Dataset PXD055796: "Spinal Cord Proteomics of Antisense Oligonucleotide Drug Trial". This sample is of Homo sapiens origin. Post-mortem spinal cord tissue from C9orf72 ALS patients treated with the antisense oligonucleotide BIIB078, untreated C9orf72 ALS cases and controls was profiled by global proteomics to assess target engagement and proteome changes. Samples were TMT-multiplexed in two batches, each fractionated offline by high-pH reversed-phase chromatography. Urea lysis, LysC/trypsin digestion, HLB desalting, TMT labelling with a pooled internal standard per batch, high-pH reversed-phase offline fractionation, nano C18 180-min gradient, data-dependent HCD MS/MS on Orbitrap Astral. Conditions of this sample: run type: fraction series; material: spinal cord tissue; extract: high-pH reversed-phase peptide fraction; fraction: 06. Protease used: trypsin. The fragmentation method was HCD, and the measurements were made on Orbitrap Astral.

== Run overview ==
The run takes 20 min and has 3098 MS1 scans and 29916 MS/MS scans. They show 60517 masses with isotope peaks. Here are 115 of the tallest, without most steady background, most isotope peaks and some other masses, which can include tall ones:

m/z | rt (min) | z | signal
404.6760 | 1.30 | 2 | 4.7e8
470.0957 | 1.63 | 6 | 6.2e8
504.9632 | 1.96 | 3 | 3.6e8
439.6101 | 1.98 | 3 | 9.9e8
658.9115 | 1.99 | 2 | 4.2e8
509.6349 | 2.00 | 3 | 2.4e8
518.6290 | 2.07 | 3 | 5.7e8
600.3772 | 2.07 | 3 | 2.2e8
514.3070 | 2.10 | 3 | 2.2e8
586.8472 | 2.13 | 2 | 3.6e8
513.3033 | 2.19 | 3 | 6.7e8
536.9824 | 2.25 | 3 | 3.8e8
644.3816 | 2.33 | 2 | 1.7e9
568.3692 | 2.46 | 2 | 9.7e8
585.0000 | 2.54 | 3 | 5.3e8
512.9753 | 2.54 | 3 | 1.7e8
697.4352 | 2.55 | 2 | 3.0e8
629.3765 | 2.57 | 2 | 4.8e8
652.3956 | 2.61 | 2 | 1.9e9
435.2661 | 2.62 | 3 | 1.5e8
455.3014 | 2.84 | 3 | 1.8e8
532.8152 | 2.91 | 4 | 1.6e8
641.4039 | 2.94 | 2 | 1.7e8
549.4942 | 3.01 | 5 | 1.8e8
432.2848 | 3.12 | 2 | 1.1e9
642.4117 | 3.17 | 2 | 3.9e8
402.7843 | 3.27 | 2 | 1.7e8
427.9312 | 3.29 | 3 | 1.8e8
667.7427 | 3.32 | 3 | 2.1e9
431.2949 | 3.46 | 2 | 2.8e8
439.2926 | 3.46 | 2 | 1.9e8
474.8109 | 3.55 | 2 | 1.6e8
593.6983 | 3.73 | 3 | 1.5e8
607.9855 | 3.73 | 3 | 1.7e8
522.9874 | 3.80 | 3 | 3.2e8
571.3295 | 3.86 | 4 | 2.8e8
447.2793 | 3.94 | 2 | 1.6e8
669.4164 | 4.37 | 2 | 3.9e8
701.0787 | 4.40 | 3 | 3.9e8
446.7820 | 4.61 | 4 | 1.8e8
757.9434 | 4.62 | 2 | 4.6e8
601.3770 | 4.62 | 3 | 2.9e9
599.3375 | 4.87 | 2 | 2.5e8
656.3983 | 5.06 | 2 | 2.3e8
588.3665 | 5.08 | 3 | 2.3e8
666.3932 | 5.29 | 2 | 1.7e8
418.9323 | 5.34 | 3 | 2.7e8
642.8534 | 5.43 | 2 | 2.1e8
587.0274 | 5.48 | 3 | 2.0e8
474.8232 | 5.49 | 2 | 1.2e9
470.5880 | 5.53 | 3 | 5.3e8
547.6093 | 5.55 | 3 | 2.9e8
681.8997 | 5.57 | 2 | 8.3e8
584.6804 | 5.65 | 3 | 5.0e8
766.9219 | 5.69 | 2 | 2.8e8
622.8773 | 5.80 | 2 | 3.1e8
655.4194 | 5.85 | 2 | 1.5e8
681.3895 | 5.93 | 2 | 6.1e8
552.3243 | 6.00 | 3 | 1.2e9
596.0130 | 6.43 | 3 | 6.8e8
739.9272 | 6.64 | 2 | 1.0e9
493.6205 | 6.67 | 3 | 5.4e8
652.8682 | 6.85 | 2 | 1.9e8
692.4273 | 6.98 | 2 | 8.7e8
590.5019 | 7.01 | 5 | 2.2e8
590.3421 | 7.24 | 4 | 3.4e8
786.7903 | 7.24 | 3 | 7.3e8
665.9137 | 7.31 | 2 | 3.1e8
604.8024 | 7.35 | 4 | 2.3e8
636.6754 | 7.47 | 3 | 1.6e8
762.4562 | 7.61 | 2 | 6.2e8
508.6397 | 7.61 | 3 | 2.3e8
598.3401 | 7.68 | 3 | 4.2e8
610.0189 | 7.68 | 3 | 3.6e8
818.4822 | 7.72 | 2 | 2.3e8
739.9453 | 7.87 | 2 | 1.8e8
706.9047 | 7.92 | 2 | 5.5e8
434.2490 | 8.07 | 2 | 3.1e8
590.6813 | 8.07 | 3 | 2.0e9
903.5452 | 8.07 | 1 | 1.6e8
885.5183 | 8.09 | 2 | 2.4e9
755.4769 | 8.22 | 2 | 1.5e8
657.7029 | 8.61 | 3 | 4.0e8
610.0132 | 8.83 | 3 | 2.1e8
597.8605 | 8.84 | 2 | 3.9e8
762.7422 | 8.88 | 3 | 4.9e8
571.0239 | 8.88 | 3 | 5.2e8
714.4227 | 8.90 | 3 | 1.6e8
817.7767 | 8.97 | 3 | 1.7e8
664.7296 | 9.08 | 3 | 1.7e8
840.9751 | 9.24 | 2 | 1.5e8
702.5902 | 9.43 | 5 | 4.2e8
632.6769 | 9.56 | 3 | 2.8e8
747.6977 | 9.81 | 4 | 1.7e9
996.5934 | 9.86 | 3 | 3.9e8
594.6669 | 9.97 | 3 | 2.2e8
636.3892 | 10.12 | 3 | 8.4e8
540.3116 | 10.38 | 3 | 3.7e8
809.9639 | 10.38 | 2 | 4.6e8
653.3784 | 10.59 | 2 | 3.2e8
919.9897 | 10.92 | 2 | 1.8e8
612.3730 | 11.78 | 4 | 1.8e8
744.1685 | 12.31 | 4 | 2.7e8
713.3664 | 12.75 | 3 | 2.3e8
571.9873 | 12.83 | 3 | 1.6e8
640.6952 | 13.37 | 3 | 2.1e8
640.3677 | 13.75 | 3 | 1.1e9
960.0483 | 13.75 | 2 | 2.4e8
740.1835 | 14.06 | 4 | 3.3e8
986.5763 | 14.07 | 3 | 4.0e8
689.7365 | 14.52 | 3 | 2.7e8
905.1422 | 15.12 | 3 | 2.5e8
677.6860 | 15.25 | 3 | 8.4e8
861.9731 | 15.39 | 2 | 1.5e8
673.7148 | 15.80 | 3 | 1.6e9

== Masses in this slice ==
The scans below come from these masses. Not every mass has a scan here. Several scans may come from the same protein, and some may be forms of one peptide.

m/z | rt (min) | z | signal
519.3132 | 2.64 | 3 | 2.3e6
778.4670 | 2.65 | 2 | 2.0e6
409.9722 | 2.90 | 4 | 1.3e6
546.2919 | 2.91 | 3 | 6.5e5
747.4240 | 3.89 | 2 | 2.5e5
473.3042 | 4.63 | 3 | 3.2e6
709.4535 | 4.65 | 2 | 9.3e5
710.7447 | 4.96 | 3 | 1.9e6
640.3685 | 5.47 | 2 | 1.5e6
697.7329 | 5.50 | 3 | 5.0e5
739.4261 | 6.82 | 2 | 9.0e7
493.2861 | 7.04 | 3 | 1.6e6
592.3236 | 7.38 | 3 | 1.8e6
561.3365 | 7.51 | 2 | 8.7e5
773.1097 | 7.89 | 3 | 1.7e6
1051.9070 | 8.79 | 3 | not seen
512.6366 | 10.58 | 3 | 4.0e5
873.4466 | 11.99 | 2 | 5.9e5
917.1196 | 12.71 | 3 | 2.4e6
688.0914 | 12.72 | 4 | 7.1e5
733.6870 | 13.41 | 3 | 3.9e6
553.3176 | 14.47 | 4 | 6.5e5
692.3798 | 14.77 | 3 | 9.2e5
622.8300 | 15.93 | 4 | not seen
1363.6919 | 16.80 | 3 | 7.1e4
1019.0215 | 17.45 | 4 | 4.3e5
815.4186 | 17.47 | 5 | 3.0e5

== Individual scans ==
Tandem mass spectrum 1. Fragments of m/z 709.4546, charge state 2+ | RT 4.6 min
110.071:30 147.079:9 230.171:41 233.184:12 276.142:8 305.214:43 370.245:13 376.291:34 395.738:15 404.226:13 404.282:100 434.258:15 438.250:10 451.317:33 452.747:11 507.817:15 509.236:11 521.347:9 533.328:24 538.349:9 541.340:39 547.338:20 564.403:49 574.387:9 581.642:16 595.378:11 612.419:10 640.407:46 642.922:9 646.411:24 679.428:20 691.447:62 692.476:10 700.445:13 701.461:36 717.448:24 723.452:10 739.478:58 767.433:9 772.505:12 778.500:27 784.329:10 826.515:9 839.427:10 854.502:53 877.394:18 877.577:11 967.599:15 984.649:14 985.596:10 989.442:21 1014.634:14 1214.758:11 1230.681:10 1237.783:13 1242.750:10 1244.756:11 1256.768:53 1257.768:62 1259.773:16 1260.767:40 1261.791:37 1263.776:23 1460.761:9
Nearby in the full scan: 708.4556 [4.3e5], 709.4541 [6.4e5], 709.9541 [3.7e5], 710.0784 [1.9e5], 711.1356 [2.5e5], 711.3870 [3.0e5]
Assignments:
- 451.317: y1 +K(tmtpro)
- 564.403: y2 +L
- 679.428: y3 +D
- 778.500: y4 +V
- 877.577: y5 +V
- 1014.634: y6 +H
- 507.817: y6 2+
- 404.282: b1 +(tmtpro)-V
- 541.340: b2 +H
- 640.407: b3 +V
- 739.478: b4 +V
- 370.245: b4 2+
- 854.502: b5 +D
- 967.599: b6 +L
- 376.291: a1
- 612.419: a3
- 826.515: a5
- 700.445: p-H2O 2+
- 110.071: H immonium
- 305.214: tag ion
Best match: (tmtpro)-VHVVDLK(tmtpro)
Certainty: very likely, 85%
Close rivals: anything else [long shot, 15%]
Protein: Ubiquitin carboxyl-terminal hydrolase 47 (USP47, Q96K76)

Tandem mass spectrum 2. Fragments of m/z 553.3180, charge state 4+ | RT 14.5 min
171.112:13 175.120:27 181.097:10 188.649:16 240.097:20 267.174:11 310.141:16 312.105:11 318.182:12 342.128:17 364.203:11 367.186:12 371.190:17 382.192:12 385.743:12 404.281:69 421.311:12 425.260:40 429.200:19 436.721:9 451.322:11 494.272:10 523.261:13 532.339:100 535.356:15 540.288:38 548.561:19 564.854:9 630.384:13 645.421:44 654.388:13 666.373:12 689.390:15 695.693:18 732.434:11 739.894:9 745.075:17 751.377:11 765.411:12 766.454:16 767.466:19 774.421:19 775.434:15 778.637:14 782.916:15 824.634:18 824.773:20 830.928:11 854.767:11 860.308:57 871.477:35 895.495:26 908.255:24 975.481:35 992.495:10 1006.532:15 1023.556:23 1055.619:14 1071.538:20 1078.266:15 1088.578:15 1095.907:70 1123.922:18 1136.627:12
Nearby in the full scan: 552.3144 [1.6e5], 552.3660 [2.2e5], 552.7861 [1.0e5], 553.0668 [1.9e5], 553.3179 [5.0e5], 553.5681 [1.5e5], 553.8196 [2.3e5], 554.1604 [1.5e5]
Assignments:
- 175.120: y1 +R
- 425.260: y3 +LH
- 540.288: y4 +D
- 766.454: y6 +LL
- 895.495: y7 +E
- 1023.556: y8 +Q
- 1136.627: y9 +L
- 782.916: y13 2+
- 404.281: b1 +(tmtpro)-V
- 532.339: b2 +Q
- 645.421: b3 +L
- 523.261: y4-NH3
- 318.182: y5-H2O 2+
- 1006.532: y8-NH3
- 548.561: p-H2O 4+
- 371.190: int(LQE)
- 429.200: int(PTET)
Best match: (tmtpro)-VQLPTETLQELLDLHR at M+1
Certainty: near certain, 99%
Protein: Guanylate-binding protein 1 (GBP1, P32455) (or a close relative)

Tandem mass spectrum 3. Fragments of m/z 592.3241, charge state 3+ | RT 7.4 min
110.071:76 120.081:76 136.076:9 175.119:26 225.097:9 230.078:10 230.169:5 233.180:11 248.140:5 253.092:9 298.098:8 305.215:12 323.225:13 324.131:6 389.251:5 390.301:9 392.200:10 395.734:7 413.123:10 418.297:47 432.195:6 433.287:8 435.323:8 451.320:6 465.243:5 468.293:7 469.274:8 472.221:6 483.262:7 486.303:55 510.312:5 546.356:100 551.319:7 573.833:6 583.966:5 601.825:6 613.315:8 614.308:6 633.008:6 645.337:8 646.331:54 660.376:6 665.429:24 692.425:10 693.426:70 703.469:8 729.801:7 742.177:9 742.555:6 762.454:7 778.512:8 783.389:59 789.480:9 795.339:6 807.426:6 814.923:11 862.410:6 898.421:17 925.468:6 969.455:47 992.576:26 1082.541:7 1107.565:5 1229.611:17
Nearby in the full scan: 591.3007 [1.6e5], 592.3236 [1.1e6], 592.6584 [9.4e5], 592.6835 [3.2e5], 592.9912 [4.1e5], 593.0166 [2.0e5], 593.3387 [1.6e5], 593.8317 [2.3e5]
Assignments:
- 175.119: y1 +R
- 389.251: y3 +TL
- 486.303: y4 +P
- 646.331: y5 +C(cam)
- 783.389: y6 +H
- 392.200: y6 2+
- 898.421: y7 +D
- 969.455: y8 +A
- 1082.541: y9 +I
- 1229.611: y10 +F
- 418.297: b1 +(tmtpro)-L
- 546.356: b2 +Q
- 693.426: b3 +F
- 992.576: b6 +IAD
- 645.337: b8 2+ +HC(cam)
- 468.293: y4-H2O
- 469.274: y4-NH3
- 789.480: b4-NH3
- 390.301: a1
- 665.429: a3
- 225.097: int(DH-CO)
- 253.092: int(DH)
- 298.098: int(HC(cam))
- 324.131: int(ADH)
- 413.123: int(DHC(cam))
- 472.221: int(C(cam)PTL)
- 110.071: H immonium
- 120.081: F immonium
- 305.215: tag ion
Best match: (tmtpro)-LQFIADHC(cam)PTLR
Certainty: near certain, 99%
Protein: COP9 signalosome complex subunit 1 (GPS1, Q13098)

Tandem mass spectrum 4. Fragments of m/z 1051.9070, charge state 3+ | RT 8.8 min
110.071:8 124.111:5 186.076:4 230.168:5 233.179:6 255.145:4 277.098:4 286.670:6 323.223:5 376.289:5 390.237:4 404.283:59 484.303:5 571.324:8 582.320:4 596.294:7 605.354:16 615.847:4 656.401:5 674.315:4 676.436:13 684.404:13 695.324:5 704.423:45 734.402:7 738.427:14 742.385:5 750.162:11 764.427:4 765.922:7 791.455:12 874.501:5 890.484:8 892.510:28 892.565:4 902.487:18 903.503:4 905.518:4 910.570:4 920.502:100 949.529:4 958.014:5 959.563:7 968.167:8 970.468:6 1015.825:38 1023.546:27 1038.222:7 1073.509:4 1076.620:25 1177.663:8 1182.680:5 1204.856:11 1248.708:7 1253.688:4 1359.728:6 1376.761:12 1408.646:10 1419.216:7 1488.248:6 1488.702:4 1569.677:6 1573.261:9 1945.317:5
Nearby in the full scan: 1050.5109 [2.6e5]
Assignments:
- 738.427: y7
- 1076.620: y11
- 1177.663: y12 +T
- 1248.708: y13 +A
- 1376.761: y14 +Q
- 958.014: y20 2+
- 571.324: b2 +(tmtpro)-HE
- 684.404: b3 +L
- 910.570: b5 +LL
- 484.303: b6 2+ +G
- 1182.680: b9 +AGS
- 255.145: y2-NH3
- 905.518: y9-NH3
- 615.847: y13-H2O 2+
- 1359.728: y14-NH3
- 390.237: b4-H2O 2+
- 892.565: b5-H2O
- 656.401: a3
- 110.071: H immonium
Best match: (tmtpro)-HELLLGAGSGPGAGQQQATPGALLQAGPPR
Certainty: very likely, 90%
Protein: U5 small nuclear ribonucleoprotein 40 kDa protein (SNRNP40, Q96DI7)

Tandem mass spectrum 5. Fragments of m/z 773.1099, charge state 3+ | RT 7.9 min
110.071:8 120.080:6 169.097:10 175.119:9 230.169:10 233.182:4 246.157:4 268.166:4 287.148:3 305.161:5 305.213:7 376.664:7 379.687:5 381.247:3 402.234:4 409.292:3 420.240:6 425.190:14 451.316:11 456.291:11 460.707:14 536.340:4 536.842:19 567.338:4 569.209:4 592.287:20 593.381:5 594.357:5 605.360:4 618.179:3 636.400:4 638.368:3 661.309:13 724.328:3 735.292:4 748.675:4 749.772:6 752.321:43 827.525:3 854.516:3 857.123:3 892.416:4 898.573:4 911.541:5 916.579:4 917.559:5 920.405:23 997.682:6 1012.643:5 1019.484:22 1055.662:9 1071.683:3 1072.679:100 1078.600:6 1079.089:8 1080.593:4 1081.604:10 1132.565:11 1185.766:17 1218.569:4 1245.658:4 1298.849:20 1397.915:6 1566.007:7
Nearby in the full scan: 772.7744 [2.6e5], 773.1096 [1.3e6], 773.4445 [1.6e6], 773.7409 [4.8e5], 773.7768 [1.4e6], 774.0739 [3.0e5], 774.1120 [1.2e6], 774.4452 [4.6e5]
Assignments:
- 175.119: y1 +R
- 246.157: y2 +A
- 456.291: y4 +PL
- 1072.679: y7 +PSK(tmtpro)
- 536.842: y7 2+
- 1185.766: y8 +I
- 593.381: y8 2+
- 1298.849: y9 +L
- 1397.915: y10 +V
- 1566.007: y12 +PA
- 420.240: b1 +(tmtpro)-D
- 592.287: b3 +GD
- 752.321: b4 +C(cam)
- 920.405: b6 +PA
- 1019.484: b7 +V
- 1132.565: b8 +L
- 1245.658: b9 +I
- 1055.662: y7-NH3
- 854.516: y13-H2O 2+
- 724.328: a4
- 892.416: a6
- 169.097: int(PA)
- 268.166: int(PAV)
- 381.247: int(PAVL)
- 827.525: int(PSK(tmtpro)PL)
- 898.573: int(PSK(tmtpro)PLA)
- 305.213: tag ion
Best match: (tmtpro)-DGDC(cam)PAVLIPSK(tmtpro)PLAR
Certainty: near certain, 99%
Protein: Choline transporter-like protein 2 (SLC44A2, Q8IWA5)

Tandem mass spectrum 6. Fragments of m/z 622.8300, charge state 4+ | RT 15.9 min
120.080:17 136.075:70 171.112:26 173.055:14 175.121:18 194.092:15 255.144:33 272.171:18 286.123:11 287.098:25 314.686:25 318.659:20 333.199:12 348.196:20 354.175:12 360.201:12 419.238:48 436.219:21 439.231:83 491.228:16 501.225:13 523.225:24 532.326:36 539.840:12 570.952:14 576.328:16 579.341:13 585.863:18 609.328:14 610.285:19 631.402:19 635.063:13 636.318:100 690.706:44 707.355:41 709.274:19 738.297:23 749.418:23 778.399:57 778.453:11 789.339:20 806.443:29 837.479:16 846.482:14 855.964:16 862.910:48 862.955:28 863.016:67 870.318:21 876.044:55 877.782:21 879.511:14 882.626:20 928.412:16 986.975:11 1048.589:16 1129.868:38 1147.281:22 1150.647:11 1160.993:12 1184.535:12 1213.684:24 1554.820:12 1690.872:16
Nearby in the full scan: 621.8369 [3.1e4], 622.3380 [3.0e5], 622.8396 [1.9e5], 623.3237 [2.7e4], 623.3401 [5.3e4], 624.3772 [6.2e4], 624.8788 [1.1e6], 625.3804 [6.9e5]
Assignments:
- 175.121: y1 +R
- 272.171: y2 +P
- 419.238: y3 +F
- 532.326: y4 +L
- 631.402: y5 +V
- 778.453: y6 +F
- 879.511: y7 +T
- 1554.820: y13
- 806.443: y14 2+ +G
- 855.964: y15 2+ +V
- 636.318: b3 +(tmtpro)-DTD
- 707.355: b4 +A
- 778.399: b5 +A
- 255.144: y2-NH3
- 287.098: int(GDN)
- 120.080: F immonium
- 136.075: Y immonium
Best match: (tmtpro)-DTDAAVGDNIGYITFVLFPR
Certainty: near certain, 99%
Protein: Actin-related protein 2/3 complex subunit 2 (ARPC2, O15144)

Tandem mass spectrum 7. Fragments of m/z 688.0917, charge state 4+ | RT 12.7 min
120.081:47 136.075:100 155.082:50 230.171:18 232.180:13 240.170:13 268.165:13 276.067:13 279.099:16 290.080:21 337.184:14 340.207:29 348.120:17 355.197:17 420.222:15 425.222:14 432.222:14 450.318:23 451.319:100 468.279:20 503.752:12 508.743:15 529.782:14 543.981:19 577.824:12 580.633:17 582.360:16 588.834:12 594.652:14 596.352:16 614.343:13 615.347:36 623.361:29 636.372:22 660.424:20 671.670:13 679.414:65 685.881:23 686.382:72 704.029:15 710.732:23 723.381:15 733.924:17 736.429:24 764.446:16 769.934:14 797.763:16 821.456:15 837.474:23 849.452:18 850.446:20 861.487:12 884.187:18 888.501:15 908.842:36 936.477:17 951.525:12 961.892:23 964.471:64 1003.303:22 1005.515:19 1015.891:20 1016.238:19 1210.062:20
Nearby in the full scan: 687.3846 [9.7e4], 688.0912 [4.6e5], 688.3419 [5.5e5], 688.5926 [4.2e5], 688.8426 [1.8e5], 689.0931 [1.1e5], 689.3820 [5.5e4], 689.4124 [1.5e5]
Assignments:
- 451.319: y1 +K(tmtpro)
- 582.360: y2 +M
- 679.414: y3 +P
- 340.207: y3 2+
- 736.429: y4 +G
- 837.474: y5 +T
- 468.279: b1 +(tmtpro)-Y
- 615.347: b2 +F
- 686.382: b3 +A
- 849.452: b4 +Y
- 964.471: b5 +D
- 821.456: a4
- 936.477: a5
- 155.082: int(PG)
- 268.165: int(PGI)
- 279.099: int(YD)
- 290.080: int(C(cam)E)
- 355.197: int(PGIS)
- 120.081: F immonium
- 136.075: Y immonium
Best match: (tmtpro)-YFAYDC(cam)EASFPGISTGPMK(tmtpro)
Certainty: near certain, 99%
Protein: Laminin subunit beta-1 (LAMB1, P07942)

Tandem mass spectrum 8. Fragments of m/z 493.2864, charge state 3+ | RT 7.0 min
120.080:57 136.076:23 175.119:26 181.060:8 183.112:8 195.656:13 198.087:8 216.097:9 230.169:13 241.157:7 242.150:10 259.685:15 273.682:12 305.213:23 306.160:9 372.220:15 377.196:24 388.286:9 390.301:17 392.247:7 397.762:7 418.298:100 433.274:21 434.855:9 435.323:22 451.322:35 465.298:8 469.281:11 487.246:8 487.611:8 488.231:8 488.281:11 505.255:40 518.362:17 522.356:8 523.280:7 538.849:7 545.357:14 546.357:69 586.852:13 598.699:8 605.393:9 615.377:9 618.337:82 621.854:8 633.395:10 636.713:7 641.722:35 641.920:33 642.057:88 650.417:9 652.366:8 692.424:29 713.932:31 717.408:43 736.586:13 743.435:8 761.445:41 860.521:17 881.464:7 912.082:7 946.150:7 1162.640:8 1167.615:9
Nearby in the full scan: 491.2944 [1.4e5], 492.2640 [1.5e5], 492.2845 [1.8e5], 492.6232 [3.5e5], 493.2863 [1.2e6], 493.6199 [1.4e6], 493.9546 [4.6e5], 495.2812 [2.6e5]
Assignments:
- 175.119: y1 +R
- 306.160: y2 +M
- 377.196: y3 +A
- 505.255: y4 +Q
- 618.337: y5 +L
- 717.408: y6 +V
- 418.298: b1 +(tmtpro)-L
- 546.357: b2 +Q
- 633.395: b3 +S
- 761.445: b4 +Q
- 860.521: b5 +V
- 487.246: y4-H2O
- 488.231: y4-NH3
- 615.377: b3-H2O
- 743.435: b4-H2O
- 390.301: a1
- 518.362: a2
- 605.393: a3
- 487.611: p-NH3 3+
- 198.087: int(QS-H2O)
- 216.097: int(QS)
- 242.150: int(LQ)
- 305.213: tag ion
Best match: (tmtpro)-LQSQVLQAMR
Certainty: near certain, 99%
Protein: NADH dehydrogenase [ubiquinone] 1 alpha subcomplex assembly factor 3 (NDUFAF3, Q9BU61)

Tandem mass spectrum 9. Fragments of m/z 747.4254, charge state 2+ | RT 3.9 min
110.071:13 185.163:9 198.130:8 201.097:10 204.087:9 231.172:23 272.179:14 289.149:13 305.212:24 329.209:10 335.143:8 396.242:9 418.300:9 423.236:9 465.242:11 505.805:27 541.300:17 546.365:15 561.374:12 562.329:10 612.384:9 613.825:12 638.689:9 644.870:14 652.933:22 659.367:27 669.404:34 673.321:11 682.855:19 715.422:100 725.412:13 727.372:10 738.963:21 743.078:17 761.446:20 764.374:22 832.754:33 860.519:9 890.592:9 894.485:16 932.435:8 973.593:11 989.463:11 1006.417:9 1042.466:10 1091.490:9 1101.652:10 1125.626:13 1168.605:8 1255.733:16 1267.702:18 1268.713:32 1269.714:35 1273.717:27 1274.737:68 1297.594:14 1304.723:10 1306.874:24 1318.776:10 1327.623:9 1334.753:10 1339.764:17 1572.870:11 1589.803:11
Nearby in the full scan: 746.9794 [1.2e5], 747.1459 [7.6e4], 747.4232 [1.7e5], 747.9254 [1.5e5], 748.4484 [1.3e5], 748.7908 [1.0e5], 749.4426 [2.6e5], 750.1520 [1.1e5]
Compared with scan 8, the neutral mass is about 16.00 Da heavier. The peaks in common include scan 8's b1, b2, b4 and b5.
Assignments:
- 418.300: b1 +(tmtpro)-L
- 546.365: b2 +Q
- 761.446: b4 +SQ
- 860.519: b5 +V
- 973.593: b6 +L
- 1101.652: b7 +Q
- 669.404: y6-CH4SO
- 1255.733: b9-CH4SO
- 715.422: p-CH4SO 2+
- 305.212: tag ion
Best match: (tmtpro)-LQSQVLQAM(ox)R
Certainty: very likely, 90%
Protein: NADH dehydrogenase [ubiquinone] 1 alpha subcomplex assembly factor 3 (NDUFAF3, Q9BU61)

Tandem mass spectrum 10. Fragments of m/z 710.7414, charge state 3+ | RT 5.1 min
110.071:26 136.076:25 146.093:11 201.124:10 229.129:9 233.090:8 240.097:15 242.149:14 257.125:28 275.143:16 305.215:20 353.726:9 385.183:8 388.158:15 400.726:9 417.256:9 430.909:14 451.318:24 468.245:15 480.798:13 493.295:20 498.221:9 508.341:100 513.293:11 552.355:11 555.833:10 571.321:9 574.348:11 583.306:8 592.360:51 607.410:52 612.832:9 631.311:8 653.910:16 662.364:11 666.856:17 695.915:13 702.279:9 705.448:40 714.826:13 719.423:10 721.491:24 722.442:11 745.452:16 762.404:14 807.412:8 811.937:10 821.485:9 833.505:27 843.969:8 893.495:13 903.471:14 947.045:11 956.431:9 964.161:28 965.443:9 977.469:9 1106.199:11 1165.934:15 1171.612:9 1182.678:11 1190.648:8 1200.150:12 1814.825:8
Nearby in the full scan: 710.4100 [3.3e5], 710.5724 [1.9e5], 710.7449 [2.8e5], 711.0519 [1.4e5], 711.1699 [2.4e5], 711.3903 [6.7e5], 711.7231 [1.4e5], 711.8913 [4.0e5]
Assignments:
- 451.318: y1 +K(tmtpro)
- 508.341: y2 +G
- 607.410: y3 +V
- 493.295: b2 +(tmtpro)-ST
- 592.360: b3 +V
- 705.448: b4 +L
- 833.505: b5 +Q
- 762.404: b10 2+
- 811.937: b11 2+ +V
- 574.348: b3-H2O
- 385.183: int(QQQ)
- 136.076: Y immonium
- 305.215: tag ion
Best match: (tmtpro)-STVLQQQYN(deam)RVGK(tmtpro)
Certainty: toss-up, 45%
Close rivals: (tmtpro)-STVLQQQ(deam)YNRVGK(tmtpro) [long shot, 25%]; (tmtpro)-STVLQQ(deam)QYNRVGK(tmtpro) [long shot, 15%]
Protein: Talin-1 (TLN1, Q9Y490)

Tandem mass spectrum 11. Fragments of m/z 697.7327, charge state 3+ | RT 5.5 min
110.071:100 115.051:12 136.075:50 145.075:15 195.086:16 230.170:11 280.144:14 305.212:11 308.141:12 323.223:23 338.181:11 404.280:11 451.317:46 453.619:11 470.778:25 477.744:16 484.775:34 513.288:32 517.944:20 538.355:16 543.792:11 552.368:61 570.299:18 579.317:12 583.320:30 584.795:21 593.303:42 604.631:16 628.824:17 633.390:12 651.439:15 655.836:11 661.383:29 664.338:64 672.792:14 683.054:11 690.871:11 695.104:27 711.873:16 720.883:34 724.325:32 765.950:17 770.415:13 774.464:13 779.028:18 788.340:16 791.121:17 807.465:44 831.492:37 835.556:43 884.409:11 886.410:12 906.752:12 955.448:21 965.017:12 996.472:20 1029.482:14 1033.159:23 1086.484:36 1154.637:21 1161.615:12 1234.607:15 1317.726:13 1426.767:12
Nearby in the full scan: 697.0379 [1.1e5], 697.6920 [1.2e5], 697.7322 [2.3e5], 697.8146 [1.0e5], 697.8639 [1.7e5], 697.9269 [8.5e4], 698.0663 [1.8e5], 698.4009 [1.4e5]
Assignments:
- 451.317: y1 +K(tmtpro)
- 552.368: y2 +T
- 651.439: y3 +V
- 835.556: y5 +AL
- 1317.726: y10
- 404.280: b1 +(tmtpro)-V
- 661.383: b3 +QE
- 774.464: b4 +L
- 831.492: b5 +G
- 484.775: b6 2+ +H
- 513.288: b7 2+ +G
- 593.303: b8 2+ +C(cam)
- 628.824: b9 2+ +A
- 664.338: b10 2+ +A
- 720.883: b11 2+ +L
- 770.415: b12 2+ +V
- 584.795: b8-NH3 2+
- 655.836: b10-NH3 2+
- 711.873: b11-H2O 2+
- 633.390: a3
- 195.086: int(GH)
- 110.071: H immonium
- 305.212: tag ion
Best match: (tmtpro)-VQELGHGC(cam)AALVTK(tmtpro)
Certainty: near certain, 99%
Protein: Talin-1 (TLN1, Q9Y490)

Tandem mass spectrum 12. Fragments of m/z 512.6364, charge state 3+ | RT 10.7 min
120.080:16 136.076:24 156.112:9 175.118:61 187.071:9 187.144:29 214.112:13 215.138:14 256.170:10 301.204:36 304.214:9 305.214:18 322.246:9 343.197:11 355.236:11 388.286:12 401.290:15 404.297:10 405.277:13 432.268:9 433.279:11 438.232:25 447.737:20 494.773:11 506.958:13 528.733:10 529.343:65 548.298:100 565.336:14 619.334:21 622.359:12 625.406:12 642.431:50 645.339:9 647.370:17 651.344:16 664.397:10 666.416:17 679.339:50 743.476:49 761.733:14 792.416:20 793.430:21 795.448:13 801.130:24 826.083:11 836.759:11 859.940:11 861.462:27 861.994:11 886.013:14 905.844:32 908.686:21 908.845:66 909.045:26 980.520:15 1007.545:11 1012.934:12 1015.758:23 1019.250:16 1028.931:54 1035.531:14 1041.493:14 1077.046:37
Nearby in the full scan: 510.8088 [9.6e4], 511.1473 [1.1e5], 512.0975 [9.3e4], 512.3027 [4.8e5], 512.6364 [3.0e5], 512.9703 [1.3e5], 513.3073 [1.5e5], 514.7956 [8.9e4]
Assignments:
- 175.118: y1 +R
- 401.290: y3 +II
- 529.343: y4 +Q
- 642.431: y5 +L
- 743.476: y6 +T
- 433.279: b1 +(tmtpro)-Q
- 548.298: b2 +D
- 679.339: b3 +M
- 792.416: b4 +L
- 625.406: y5-NH3
- 405.277: a1
- 651.344: a3
- 343.197: int(TLQ)
- 305.214: tag ion
Best match: (tmtpro)-QDMLTLQIIR at M+1
Certainty: near certain, 99%
Protein: Phosphatidylinositol 4,5-bisphosphate 3-kinase catalytic subunit alpha isoform (PIK3CA, P42336)

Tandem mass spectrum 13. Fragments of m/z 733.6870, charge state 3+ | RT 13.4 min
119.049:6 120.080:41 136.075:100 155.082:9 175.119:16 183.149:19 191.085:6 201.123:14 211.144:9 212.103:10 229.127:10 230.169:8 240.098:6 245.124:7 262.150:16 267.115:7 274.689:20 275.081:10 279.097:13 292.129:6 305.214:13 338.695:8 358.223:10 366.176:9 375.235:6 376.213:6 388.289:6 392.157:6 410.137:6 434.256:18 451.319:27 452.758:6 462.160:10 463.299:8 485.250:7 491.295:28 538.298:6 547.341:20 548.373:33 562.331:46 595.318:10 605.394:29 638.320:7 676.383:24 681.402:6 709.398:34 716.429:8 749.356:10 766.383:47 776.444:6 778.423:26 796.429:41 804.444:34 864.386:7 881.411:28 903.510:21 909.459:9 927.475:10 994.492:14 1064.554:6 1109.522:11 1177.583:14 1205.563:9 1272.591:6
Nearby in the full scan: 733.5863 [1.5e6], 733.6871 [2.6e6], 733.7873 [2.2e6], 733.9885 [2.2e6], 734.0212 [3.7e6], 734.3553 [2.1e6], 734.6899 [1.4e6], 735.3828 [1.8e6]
Assignments:
- 175.119: y1 +R
- 262.150: y2 +S
- 375.235: y3 +I
- 538.298: y4 +Y
- 595.318: y5 +G
- 766.383: y7 +GN
- 881.411: y8 +D
- 994.492: y9 +L
- 1109.522: y10 +D
- 1272.591: y11 +Y
- 491.295: b1 +(tmtpro)-W
- 562.331: b2 +A
- 709.398: b3 +F
- 796.429: b4 +S
- 927.475: b5 +M
- 1205.563: b7 +YD
- 245.124: y2-NH3
- 749.356: y7-NH3
- 864.386: y8-NH3
- 778.423: b4-H2O
- 909.459: b5-H2O
- 463.299: a1
- 681.402: a3
- 201.123: int(IS)
- 279.097: int(YD)
- 392.157: int(GNGY)
- 410.137: int(MYD)
- 120.080: F immonium
- 136.075: Y immonium
- 305.214: tag ion
Best match: (tmtpro)-WAFSMYDLDGNGYISR
Certainty: near certain, 99%
Protein: Neuron-specific calcium-binding protein hippocalcin (HPCA, P84074) (or a close relative)

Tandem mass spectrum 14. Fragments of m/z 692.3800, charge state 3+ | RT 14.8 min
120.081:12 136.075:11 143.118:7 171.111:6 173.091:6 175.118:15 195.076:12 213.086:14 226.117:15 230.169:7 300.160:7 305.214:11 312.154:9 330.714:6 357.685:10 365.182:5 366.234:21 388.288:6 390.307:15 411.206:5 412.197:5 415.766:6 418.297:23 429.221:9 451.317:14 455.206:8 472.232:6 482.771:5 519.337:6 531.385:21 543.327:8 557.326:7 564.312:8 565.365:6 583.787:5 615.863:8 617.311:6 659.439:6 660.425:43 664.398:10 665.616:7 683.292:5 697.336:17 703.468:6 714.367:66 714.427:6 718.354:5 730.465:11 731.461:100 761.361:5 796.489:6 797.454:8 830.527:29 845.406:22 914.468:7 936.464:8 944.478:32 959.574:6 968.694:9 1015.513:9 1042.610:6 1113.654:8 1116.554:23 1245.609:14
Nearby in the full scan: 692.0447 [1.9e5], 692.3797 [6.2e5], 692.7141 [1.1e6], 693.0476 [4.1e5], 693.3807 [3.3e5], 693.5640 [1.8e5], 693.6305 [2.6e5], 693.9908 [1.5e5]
Assignments:
- 175.118: y1 +R
- 617.311: y4 +QWQ
- 714.367: y5 +P
- 357.685: y5 2+
- 845.406: y6 +M
- 944.478: y7 +V
- 1015.513: y8 +A
- 1116.554: y9 +T
- 1245.609: y10 +E
- 418.297: b1 +(tmtpro)-L
- 531.385: b2 +I
- 660.425: b3 +E
- 731.461: b4 +A
- 830.527: b5 +V
- 959.574: b6 +E
- 472.232: y3-NH3
- 697.336: y5-NH3
- 1042.610: b7-H2O
- 1113.654: b8-H2O
- 390.307: a1
- 703.468: a4
- 143.118: int(AV-CO)
- 171.111: int(AV)
- 173.091: int(TA)
- 226.117: int(PQ)
- 412.197: int(PQW)
- 305.214: tag ion
Best match: (tmtpro)-LIEAVETAVMPQWQR
Certainty: near certain, 99%
Protein: Alanine--tRNA ligase, mitochondrial (AARS2, Q5JTZ9)

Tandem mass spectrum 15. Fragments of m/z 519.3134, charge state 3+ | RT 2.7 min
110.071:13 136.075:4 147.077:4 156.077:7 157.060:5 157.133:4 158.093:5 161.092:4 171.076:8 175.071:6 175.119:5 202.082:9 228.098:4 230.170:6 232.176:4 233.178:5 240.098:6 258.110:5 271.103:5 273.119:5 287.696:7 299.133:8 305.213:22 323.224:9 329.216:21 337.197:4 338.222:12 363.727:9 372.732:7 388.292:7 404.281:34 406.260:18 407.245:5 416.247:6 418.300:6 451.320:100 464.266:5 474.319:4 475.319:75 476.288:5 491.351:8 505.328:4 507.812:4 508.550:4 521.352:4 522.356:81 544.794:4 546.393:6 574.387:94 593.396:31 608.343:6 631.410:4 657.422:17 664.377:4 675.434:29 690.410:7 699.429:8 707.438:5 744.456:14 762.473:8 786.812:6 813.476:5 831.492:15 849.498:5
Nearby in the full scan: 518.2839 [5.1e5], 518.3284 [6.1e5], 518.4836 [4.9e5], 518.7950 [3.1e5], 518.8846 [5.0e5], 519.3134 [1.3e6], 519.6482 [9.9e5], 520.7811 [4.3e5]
Assignments:
- 451.320: y1 +K(tmtpro)
- 522.356: y2 +A
- 593.396: y3 +A
- 707.438: y4 +N
- 404.281: b1 +(tmtpro)-V
- 475.319: b2 +A
- 574.387: b3 +V
- 675.434: b4 +T
- 762.473: b5 +S
- 849.498: b6 +S
- 505.328: y2-NH3
- 690.410: y4-NH3
- 657.422: b4-H2O
- 744.456: b5-H2O
- 831.492: b6-H2O
- 546.393: a3
- 147.077: int(SS-CO)
- 157.060: int(SS-H2O)
- 175.071: int(SS)
- 202.082: int(SN)
- 273.119: int(SNA)
- 305.213: tag ion
Best match: (tmtpro)-VAVTSSNAAK(tmtpro)
Certainty: near certain, 99%
Protein: Dihydropyrimidinase-related protein 5 (DPYSL5, Q9BPU6)

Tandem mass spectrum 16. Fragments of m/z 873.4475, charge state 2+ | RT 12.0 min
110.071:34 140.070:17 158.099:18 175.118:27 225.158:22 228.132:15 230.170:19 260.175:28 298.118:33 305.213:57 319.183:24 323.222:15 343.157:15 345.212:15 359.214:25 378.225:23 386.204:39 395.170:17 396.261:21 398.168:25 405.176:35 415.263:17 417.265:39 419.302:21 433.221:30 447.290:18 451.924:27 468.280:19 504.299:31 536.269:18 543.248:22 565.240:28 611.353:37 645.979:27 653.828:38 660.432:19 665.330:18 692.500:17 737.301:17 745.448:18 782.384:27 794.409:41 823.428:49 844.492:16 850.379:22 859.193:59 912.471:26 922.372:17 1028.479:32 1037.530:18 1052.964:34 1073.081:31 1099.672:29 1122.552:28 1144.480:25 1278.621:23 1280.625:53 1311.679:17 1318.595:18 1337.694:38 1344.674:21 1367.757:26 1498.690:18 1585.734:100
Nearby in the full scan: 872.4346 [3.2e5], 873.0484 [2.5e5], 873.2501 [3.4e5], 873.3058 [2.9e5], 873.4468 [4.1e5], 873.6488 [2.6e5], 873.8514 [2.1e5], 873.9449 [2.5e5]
Assignments:
- 175.118: y1 +R
- 504.299: y4 +MVV
- 782.384: y6 +YD
- 1278.621: y10
- 468.280: b1 +(tmtpro)-Y
- 794.409: b3 +YY
- 305.213: tag ion
Best match: (tmtpro)-YYYAVYDMVVR
Certainty: very likely, 90%
Protein: Laminin subunit beta-1 (LAMB1, P07942)

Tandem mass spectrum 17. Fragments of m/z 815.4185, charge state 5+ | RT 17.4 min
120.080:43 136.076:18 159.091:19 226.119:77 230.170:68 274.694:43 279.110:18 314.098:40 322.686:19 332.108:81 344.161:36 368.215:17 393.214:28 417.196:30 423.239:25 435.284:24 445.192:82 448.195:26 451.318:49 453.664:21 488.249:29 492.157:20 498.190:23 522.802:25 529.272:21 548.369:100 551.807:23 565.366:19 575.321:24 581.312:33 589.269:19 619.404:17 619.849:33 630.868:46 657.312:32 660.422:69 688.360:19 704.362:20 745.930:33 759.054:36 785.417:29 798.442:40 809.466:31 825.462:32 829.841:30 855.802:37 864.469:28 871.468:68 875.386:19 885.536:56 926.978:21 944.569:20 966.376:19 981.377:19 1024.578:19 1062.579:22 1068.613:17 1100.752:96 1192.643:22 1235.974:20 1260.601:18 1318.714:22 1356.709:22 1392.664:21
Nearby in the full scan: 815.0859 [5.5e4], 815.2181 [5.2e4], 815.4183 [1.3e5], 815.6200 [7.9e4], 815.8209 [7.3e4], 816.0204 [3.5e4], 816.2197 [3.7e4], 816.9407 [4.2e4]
Assignments:
- 451.318: y1 +K(tmtpro)
- 871.468: y4 +PYC(cam)
- 660.422: b3 +(tmtpro)-LEL
- 885.536: b5 +PQ
- 136.076: Y immonium
Best match: (tmtpro)-LELPQYTSSDSDVESPYTLIDSLVLMPYC(cam)K(tmtpro) at M+1
Certainty: toss-up, 60%
Close rivals: anything else [toss-up, 40%]
Protein: Laminin subunit beta-1 (LAMB1, P07942), if the peptide is right

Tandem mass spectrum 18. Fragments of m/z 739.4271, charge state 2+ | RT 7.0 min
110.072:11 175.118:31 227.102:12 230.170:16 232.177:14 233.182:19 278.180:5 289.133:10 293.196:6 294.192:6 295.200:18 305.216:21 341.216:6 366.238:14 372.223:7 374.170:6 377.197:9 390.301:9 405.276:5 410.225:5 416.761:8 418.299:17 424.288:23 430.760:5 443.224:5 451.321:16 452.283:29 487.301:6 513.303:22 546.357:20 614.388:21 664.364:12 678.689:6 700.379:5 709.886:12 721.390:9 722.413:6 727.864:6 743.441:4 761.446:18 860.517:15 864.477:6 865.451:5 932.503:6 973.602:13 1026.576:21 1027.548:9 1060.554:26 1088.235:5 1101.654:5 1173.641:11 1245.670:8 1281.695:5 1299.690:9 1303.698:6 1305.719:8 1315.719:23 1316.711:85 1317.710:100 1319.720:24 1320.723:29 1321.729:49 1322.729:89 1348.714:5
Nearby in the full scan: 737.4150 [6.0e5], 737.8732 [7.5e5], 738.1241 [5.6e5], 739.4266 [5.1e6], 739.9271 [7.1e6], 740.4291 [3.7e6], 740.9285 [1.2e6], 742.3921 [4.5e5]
Same neutral mass as scan 8, in a different charge state and at about the same time. Recurring here: that scan's b1, b2, b4, b5, y1 and y3.
Assignments:
- 175.118: y1 +R
- 377.197: y3 +AM
- 932.503: y8
- 1060.554: y9 +Q
- 418.299: b1 +(tmtpro)-L
- 546.357: b2 +Q
- 761.446: b4 +SQ
- 860.517: b5 +V
- 973.602: b6 +L
- 1101.654: b7 +Q
- 289.133: y2-NH3
- 700.379: y6-NH3
- 743.441: b4-H2O
- 390.301: a1
- 305.216: tag ion
Best match: (tmtpro)-LQSQVLQAMR
Certainty: near certain, 99%
Protein: NADH dehydrogenase [ubiquinone] 1 alpha subcomplex assembly factor 3 (NDUFAF3, Q9BU61)

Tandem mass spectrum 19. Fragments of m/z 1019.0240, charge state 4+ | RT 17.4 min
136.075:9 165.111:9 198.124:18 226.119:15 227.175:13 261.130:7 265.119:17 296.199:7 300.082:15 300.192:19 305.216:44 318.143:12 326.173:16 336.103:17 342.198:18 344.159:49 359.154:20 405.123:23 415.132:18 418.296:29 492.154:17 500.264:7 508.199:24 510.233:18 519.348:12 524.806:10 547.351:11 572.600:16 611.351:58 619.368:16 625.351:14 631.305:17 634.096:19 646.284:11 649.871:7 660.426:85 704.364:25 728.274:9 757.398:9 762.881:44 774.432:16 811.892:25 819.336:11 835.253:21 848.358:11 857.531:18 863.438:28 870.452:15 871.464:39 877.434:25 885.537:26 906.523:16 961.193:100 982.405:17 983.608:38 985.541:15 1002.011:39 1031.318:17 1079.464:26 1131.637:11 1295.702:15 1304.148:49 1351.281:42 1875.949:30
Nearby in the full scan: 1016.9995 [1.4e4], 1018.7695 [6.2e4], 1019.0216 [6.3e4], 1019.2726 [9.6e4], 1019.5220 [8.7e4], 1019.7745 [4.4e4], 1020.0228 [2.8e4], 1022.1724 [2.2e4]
Assignments:
- 611.351: y2 +C(cam)K(tmtpro)
- 871.464: y4 +PY
- 418.296: b1 +(tmtpro)-L
- 660.426: b3 +EL
- 885.537: b5 +PQ
- 757.398: y3-NH3
- 1131.637: b7-H2O
- 519.348: a2
- 300.192: int(SLV)
- 405.123: int(SDSD)
- 136.075: Y immonium
- 305.216: tag ion
Best match: (tmtpro)-LELPQYTSSDSDVESPYTLIDSLVLMPYC(cam)K(tmtpro) at M+1
Certainty: toss-up, 60%
Close rivals: anything else [toss-up, 40%]
Protein: Laminin subunit beta-1 (LAMB1, P07942), if the peptide is right

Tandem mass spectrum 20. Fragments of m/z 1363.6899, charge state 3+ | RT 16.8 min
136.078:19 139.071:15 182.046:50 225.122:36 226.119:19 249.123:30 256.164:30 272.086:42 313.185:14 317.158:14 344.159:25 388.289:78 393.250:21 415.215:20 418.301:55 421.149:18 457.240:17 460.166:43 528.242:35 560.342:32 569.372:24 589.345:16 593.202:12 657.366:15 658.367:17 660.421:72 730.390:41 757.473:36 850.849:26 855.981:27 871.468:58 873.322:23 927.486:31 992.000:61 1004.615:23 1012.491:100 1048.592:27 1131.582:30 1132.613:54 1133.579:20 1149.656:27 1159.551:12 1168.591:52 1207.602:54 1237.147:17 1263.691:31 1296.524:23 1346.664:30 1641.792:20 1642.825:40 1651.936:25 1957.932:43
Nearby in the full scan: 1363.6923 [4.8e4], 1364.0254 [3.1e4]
Assignments:
- 871.468: y4
- 1131.582: y6 +LM(ox)
- 418.301: b1 +(tmtpro)-L
- 660.421: b3 +EL
- 757.473: b4 +P
- 1048.592: b6 +QY
- 1149.656: b7 +T
- 1132.613: b7-NH3
- 415.215: int(DSLV)
- 421.149: int(PYC(cam))
- 136.078: Y immonium
Best match: (tmtpro)-LELPQYTSSDSDVESPYTLIDSLVLM(ox)PYC(cam)K(tmtpro) at M+1
Certainty: toss-up, 60%
Close rivals: anything else [toss-up, 40%]
Protein: Laminin subunit beta-1 (LAMB1, P07942), if the peptide is right

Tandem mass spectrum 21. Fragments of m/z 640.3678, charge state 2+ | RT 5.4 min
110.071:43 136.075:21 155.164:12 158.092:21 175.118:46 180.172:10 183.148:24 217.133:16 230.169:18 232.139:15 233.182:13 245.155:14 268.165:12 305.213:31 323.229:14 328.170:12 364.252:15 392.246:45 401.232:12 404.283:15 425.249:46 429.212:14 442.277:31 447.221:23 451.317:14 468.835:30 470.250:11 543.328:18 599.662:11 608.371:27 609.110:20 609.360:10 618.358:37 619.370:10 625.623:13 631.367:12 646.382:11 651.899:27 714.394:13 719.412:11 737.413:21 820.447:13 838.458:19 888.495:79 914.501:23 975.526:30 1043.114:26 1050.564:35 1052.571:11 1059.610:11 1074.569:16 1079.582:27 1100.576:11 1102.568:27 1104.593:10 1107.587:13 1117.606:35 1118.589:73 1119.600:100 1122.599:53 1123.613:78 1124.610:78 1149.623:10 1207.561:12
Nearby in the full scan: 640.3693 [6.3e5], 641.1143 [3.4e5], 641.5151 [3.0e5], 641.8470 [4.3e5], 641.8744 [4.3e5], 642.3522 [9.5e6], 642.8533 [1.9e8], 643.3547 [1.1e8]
Assignments:
- 175.118: y1 +R
- 232.139: y2 +G
- 442.277: y4 +PI
- 543.328: y5 +T
- 888.495: y8 +PFT
- 392.246: b1 +(tmtpro)-S
- 737.413: b4 +PFT
- 838.458: b5 +T
- 158.092: y1-NH3
- 425.249: y4-NH3
- 618.358: b3-H2O
- 719.412: b4-H2O
- 820.447: b5-H2O
- 364.252: a1
- 608.371: a3
- 631.367: p-H2O 2+
- 268.165: int(PIG)
- 447.221: int(PFTT)
- 305.213: tag ion
Best match: (tmtpro)-SPFTTPIGR
Certainty: near certain, 99%
Protein: ATP-dependent RNA helicase DHX29 (DHX29, Q7Z478)

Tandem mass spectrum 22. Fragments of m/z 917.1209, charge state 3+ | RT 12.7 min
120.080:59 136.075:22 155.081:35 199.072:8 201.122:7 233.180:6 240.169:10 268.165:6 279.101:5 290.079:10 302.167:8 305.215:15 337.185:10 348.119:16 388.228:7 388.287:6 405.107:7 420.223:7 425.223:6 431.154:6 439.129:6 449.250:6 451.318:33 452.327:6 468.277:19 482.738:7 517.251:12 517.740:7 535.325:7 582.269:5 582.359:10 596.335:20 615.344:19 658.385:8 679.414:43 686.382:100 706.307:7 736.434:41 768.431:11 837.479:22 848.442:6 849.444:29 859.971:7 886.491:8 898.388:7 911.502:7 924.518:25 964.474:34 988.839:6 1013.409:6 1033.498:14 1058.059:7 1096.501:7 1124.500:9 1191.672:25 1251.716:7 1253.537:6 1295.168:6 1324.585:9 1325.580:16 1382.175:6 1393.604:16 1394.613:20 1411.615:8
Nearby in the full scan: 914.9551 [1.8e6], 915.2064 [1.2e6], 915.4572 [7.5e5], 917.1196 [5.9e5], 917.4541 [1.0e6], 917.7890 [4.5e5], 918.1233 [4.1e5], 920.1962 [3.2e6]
The same neutral mass as scan 7, at another charge and at about the same time. Recurring here: scan 7's b3, b4, b5, y1, y2, y3, y4 and y5.
Assignments:
- 451.318: y1 +K(tmtpro)
- 582.359: y2 +M
- 679.414: y3 +P
- 736.434: y4 +G
- 837.479: y5 +T
- 924.518: y6 +S
- 1191.672: y9 +PGI
- 596.335: y9 2+
- 468.277: b1 +(tmtpro)-Y
- 615.344: b2 +F
- 686.382: b3 +A
- 849.444: b4 +Y
- 964.474: b5 +D
- 1124.500: b6 +C(cam)
- 1253.537: b7 +E
- 1324.585: b8 +A
- 1411.615: b9 +S
- 1393.604: b9-H2O
- 658.385: a3
- 1096.501: a6
- 155.081: int(PG)
- 201.122: int(IS)
- 268.165: int(PGI)
- 290.079: int(C(cam)E)
- 405.107: int(DC(cam)E)
- 439.129: int(YDC(cam))
- 120.080: F immonium
- 136.075: Y immonium
- 305.215: tag ion
- 1394.613: b9-H2O isotope
Best match: (tmtpro)-YFAYDC(cam)EASFPGISTGPMK(tmtpro)
Certainty: near certain, 99%
Protein: Laminin subunit beta-1 (LAMB1, P07942)

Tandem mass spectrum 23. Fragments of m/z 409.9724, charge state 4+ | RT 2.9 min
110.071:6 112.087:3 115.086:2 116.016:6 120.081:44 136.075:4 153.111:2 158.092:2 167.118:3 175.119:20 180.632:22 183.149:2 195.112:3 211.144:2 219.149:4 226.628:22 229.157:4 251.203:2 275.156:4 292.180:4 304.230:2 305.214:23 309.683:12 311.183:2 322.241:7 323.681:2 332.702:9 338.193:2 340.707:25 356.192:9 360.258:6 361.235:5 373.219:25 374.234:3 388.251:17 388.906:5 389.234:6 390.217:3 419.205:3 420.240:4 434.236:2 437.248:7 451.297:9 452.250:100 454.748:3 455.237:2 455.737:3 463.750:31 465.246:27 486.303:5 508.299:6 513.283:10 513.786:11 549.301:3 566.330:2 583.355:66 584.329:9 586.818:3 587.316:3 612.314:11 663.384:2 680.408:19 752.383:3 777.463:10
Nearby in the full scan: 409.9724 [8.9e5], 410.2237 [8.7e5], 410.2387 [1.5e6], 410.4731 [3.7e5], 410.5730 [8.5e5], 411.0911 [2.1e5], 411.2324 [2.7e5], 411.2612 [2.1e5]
Assignments:
- 175.119: y1 +R
- 508.299: y4 +PVH
- 332.702: y5 2+ +R
- 390.217: y6 2+ +D
- 463.750: y7 2+ +F
- 513.283: y8 2+ +V
- 586.818: y9 2+ +F
- 465.246: b1 +(tmtpro)-C(cam)
- 612.314: b2 +F
- 158.092: y1-NH3
- 454.748: y7-H2O 2+
- 455.237: y7-NH3 2+
- 437.248: a1
- 419.205: int(FDR)
- 110.071: H immonium
- 112.087: R-NH3 immonium
- 120.081: F immonium
- 305.214: tag ion
- 513.786: y8 2+ isotope
- 587.316: y9 2+ isotope
Best match: (tmtpro)-C(cam)FVFDRPVHR
Certainty: near certain, 99%
Protein: Guanylate-binding protein 1 (GBP1, P32455)
Another precursor seems to contribute: (tmtpro)-M(ox)PPPLPTR [z=3] - y3 373.219, y4 486.303, b2 549.301, y5 583.355, y6 680.408, y7 777.463

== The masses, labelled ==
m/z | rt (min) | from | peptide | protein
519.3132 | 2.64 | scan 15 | (tmtpro)-VAVTSSNAAK(tmtpro) | DPYSL5
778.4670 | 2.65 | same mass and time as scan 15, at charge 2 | (tmtpro)-VAVTSSNAAK(tmtpro) | DPYSL5
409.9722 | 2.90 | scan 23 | (tmtpro)-C(cam)FVFDRPVHR | GBP1
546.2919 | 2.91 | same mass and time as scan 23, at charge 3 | (tmtpro)-C(cam)FVFDRPVHR | GBP1
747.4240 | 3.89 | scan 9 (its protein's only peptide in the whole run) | (tmtpro)-LQSQVLQAM(ox)R | NDUFAF3 (rests on one peptide)
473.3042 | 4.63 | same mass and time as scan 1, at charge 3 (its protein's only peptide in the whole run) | (tmtpro)-VHVVDLK(tmtpro) | USP47 (rests on one peptide)
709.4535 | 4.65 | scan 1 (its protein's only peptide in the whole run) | (tmtpro)-VHVVDLK(tmtpro) | USP47 (rests on one peptide)
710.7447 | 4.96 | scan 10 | (tmtpro)-STVLQQQYN(deam)RVGK(tmtpro) (uncertain) | TLN1
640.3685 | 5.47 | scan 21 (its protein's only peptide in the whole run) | (tmtpro)-SPFTTPIGR | DHX29 (rests on one peptide)
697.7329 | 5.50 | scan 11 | (tmtpro)-VQELGHGC(cam)AALVTK(tmtpro) | TLN1
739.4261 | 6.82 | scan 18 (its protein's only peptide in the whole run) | (tmtpro)-LQSQVLQAMR | NDUFAF3 (rests on one peptide)
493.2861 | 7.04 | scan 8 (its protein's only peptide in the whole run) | (tmtpro)-LQSQVLQAMR | NDUFAF3 (rests on one peptide)
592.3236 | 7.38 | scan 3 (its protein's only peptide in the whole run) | (tmtpro)-LQFIADHC(cam)PTLR | GPS1 (rests on one peptide)
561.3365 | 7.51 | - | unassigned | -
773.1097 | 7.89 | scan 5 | (tmtpro)-DGDC(cam)PAVLIPSK(tmtpro)PLAR | SLC44A2
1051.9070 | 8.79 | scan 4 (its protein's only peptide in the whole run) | (tmtpro)-HELLLGAGSGPGAGQQQATPGALLQAGPPR | SNRNP40 (rests on one peptide)
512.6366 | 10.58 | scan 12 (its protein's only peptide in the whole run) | (tmtpro)-QDMLTLQIIR at M+1 | PIK3CA (rests on one peptide)
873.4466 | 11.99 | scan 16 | (tmtpro)-YYYAVYDMVVR | LAMB1
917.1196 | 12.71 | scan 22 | (tmtpro)-YFAYDC(cam)EASFPGISTGPMK(tmtpro) | LAMB1
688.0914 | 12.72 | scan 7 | (tmtpro)-YFAYDC(cam)EASFPGISTGPMK(tmtpro) | LAMB1
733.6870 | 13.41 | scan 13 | (tmtpro)-WAFSMYDLDGNGYISR | HPCA (or a close relative)
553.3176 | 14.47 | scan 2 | (tmtpro)-VQLPTETLQELLDLHR at M+1 | GBP1 (or a close relative)
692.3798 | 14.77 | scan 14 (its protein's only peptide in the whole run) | (tmtpro)-LIEAVETAVMPQWQR | AARS2 (rests on one peptide)
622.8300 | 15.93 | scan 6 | (tmtpro)-DTDAAVGDNIGYITFVLFPR | ARPC2
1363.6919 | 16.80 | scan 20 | (tmtpro)-LELPQYTSSDSDVESPYTLIDSLVLM(ox)PYC(cam)K(tmtpro) at M+1 (uncertain) | LAMB1, if the peptide is right
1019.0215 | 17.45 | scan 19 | (tmtpro)-LELPQYTSSDSDVESPYTLIDSLVLMPYC(cam)K(tmtpro) at M+1 (uncertain) | LAMB1, if the peptide is right
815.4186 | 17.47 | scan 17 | (tmtpro)-LELPQYTSSDSDVESPYTLIDSLVLMPYC(cam)K(tmtpro) at M+1 (uncertain) | LAMB1, if the peptide is right

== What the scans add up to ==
- Scans 2 and 23: 2 peptides of Guanylate-binding protein 1 (GBP1, P32455). These scans cover residues 235-244 and 343-358 of its 592 residues. 1 of the peptides could also come from a close relative.
- Scans 7, 16 and 22: 2 peptides of Laminin subunit beta-1 (LAMB1, P07942). These scans cover residues 165-183 and 258-268 of its 1786 residues. Scans 17, 19 and 20 may belong here too.
- Scans 10 and 11: 2 peptides of Talin-1 (TLN1, Q9Y490). These scans cover residues 429-441 and 1920-1933 of its 2541 residues.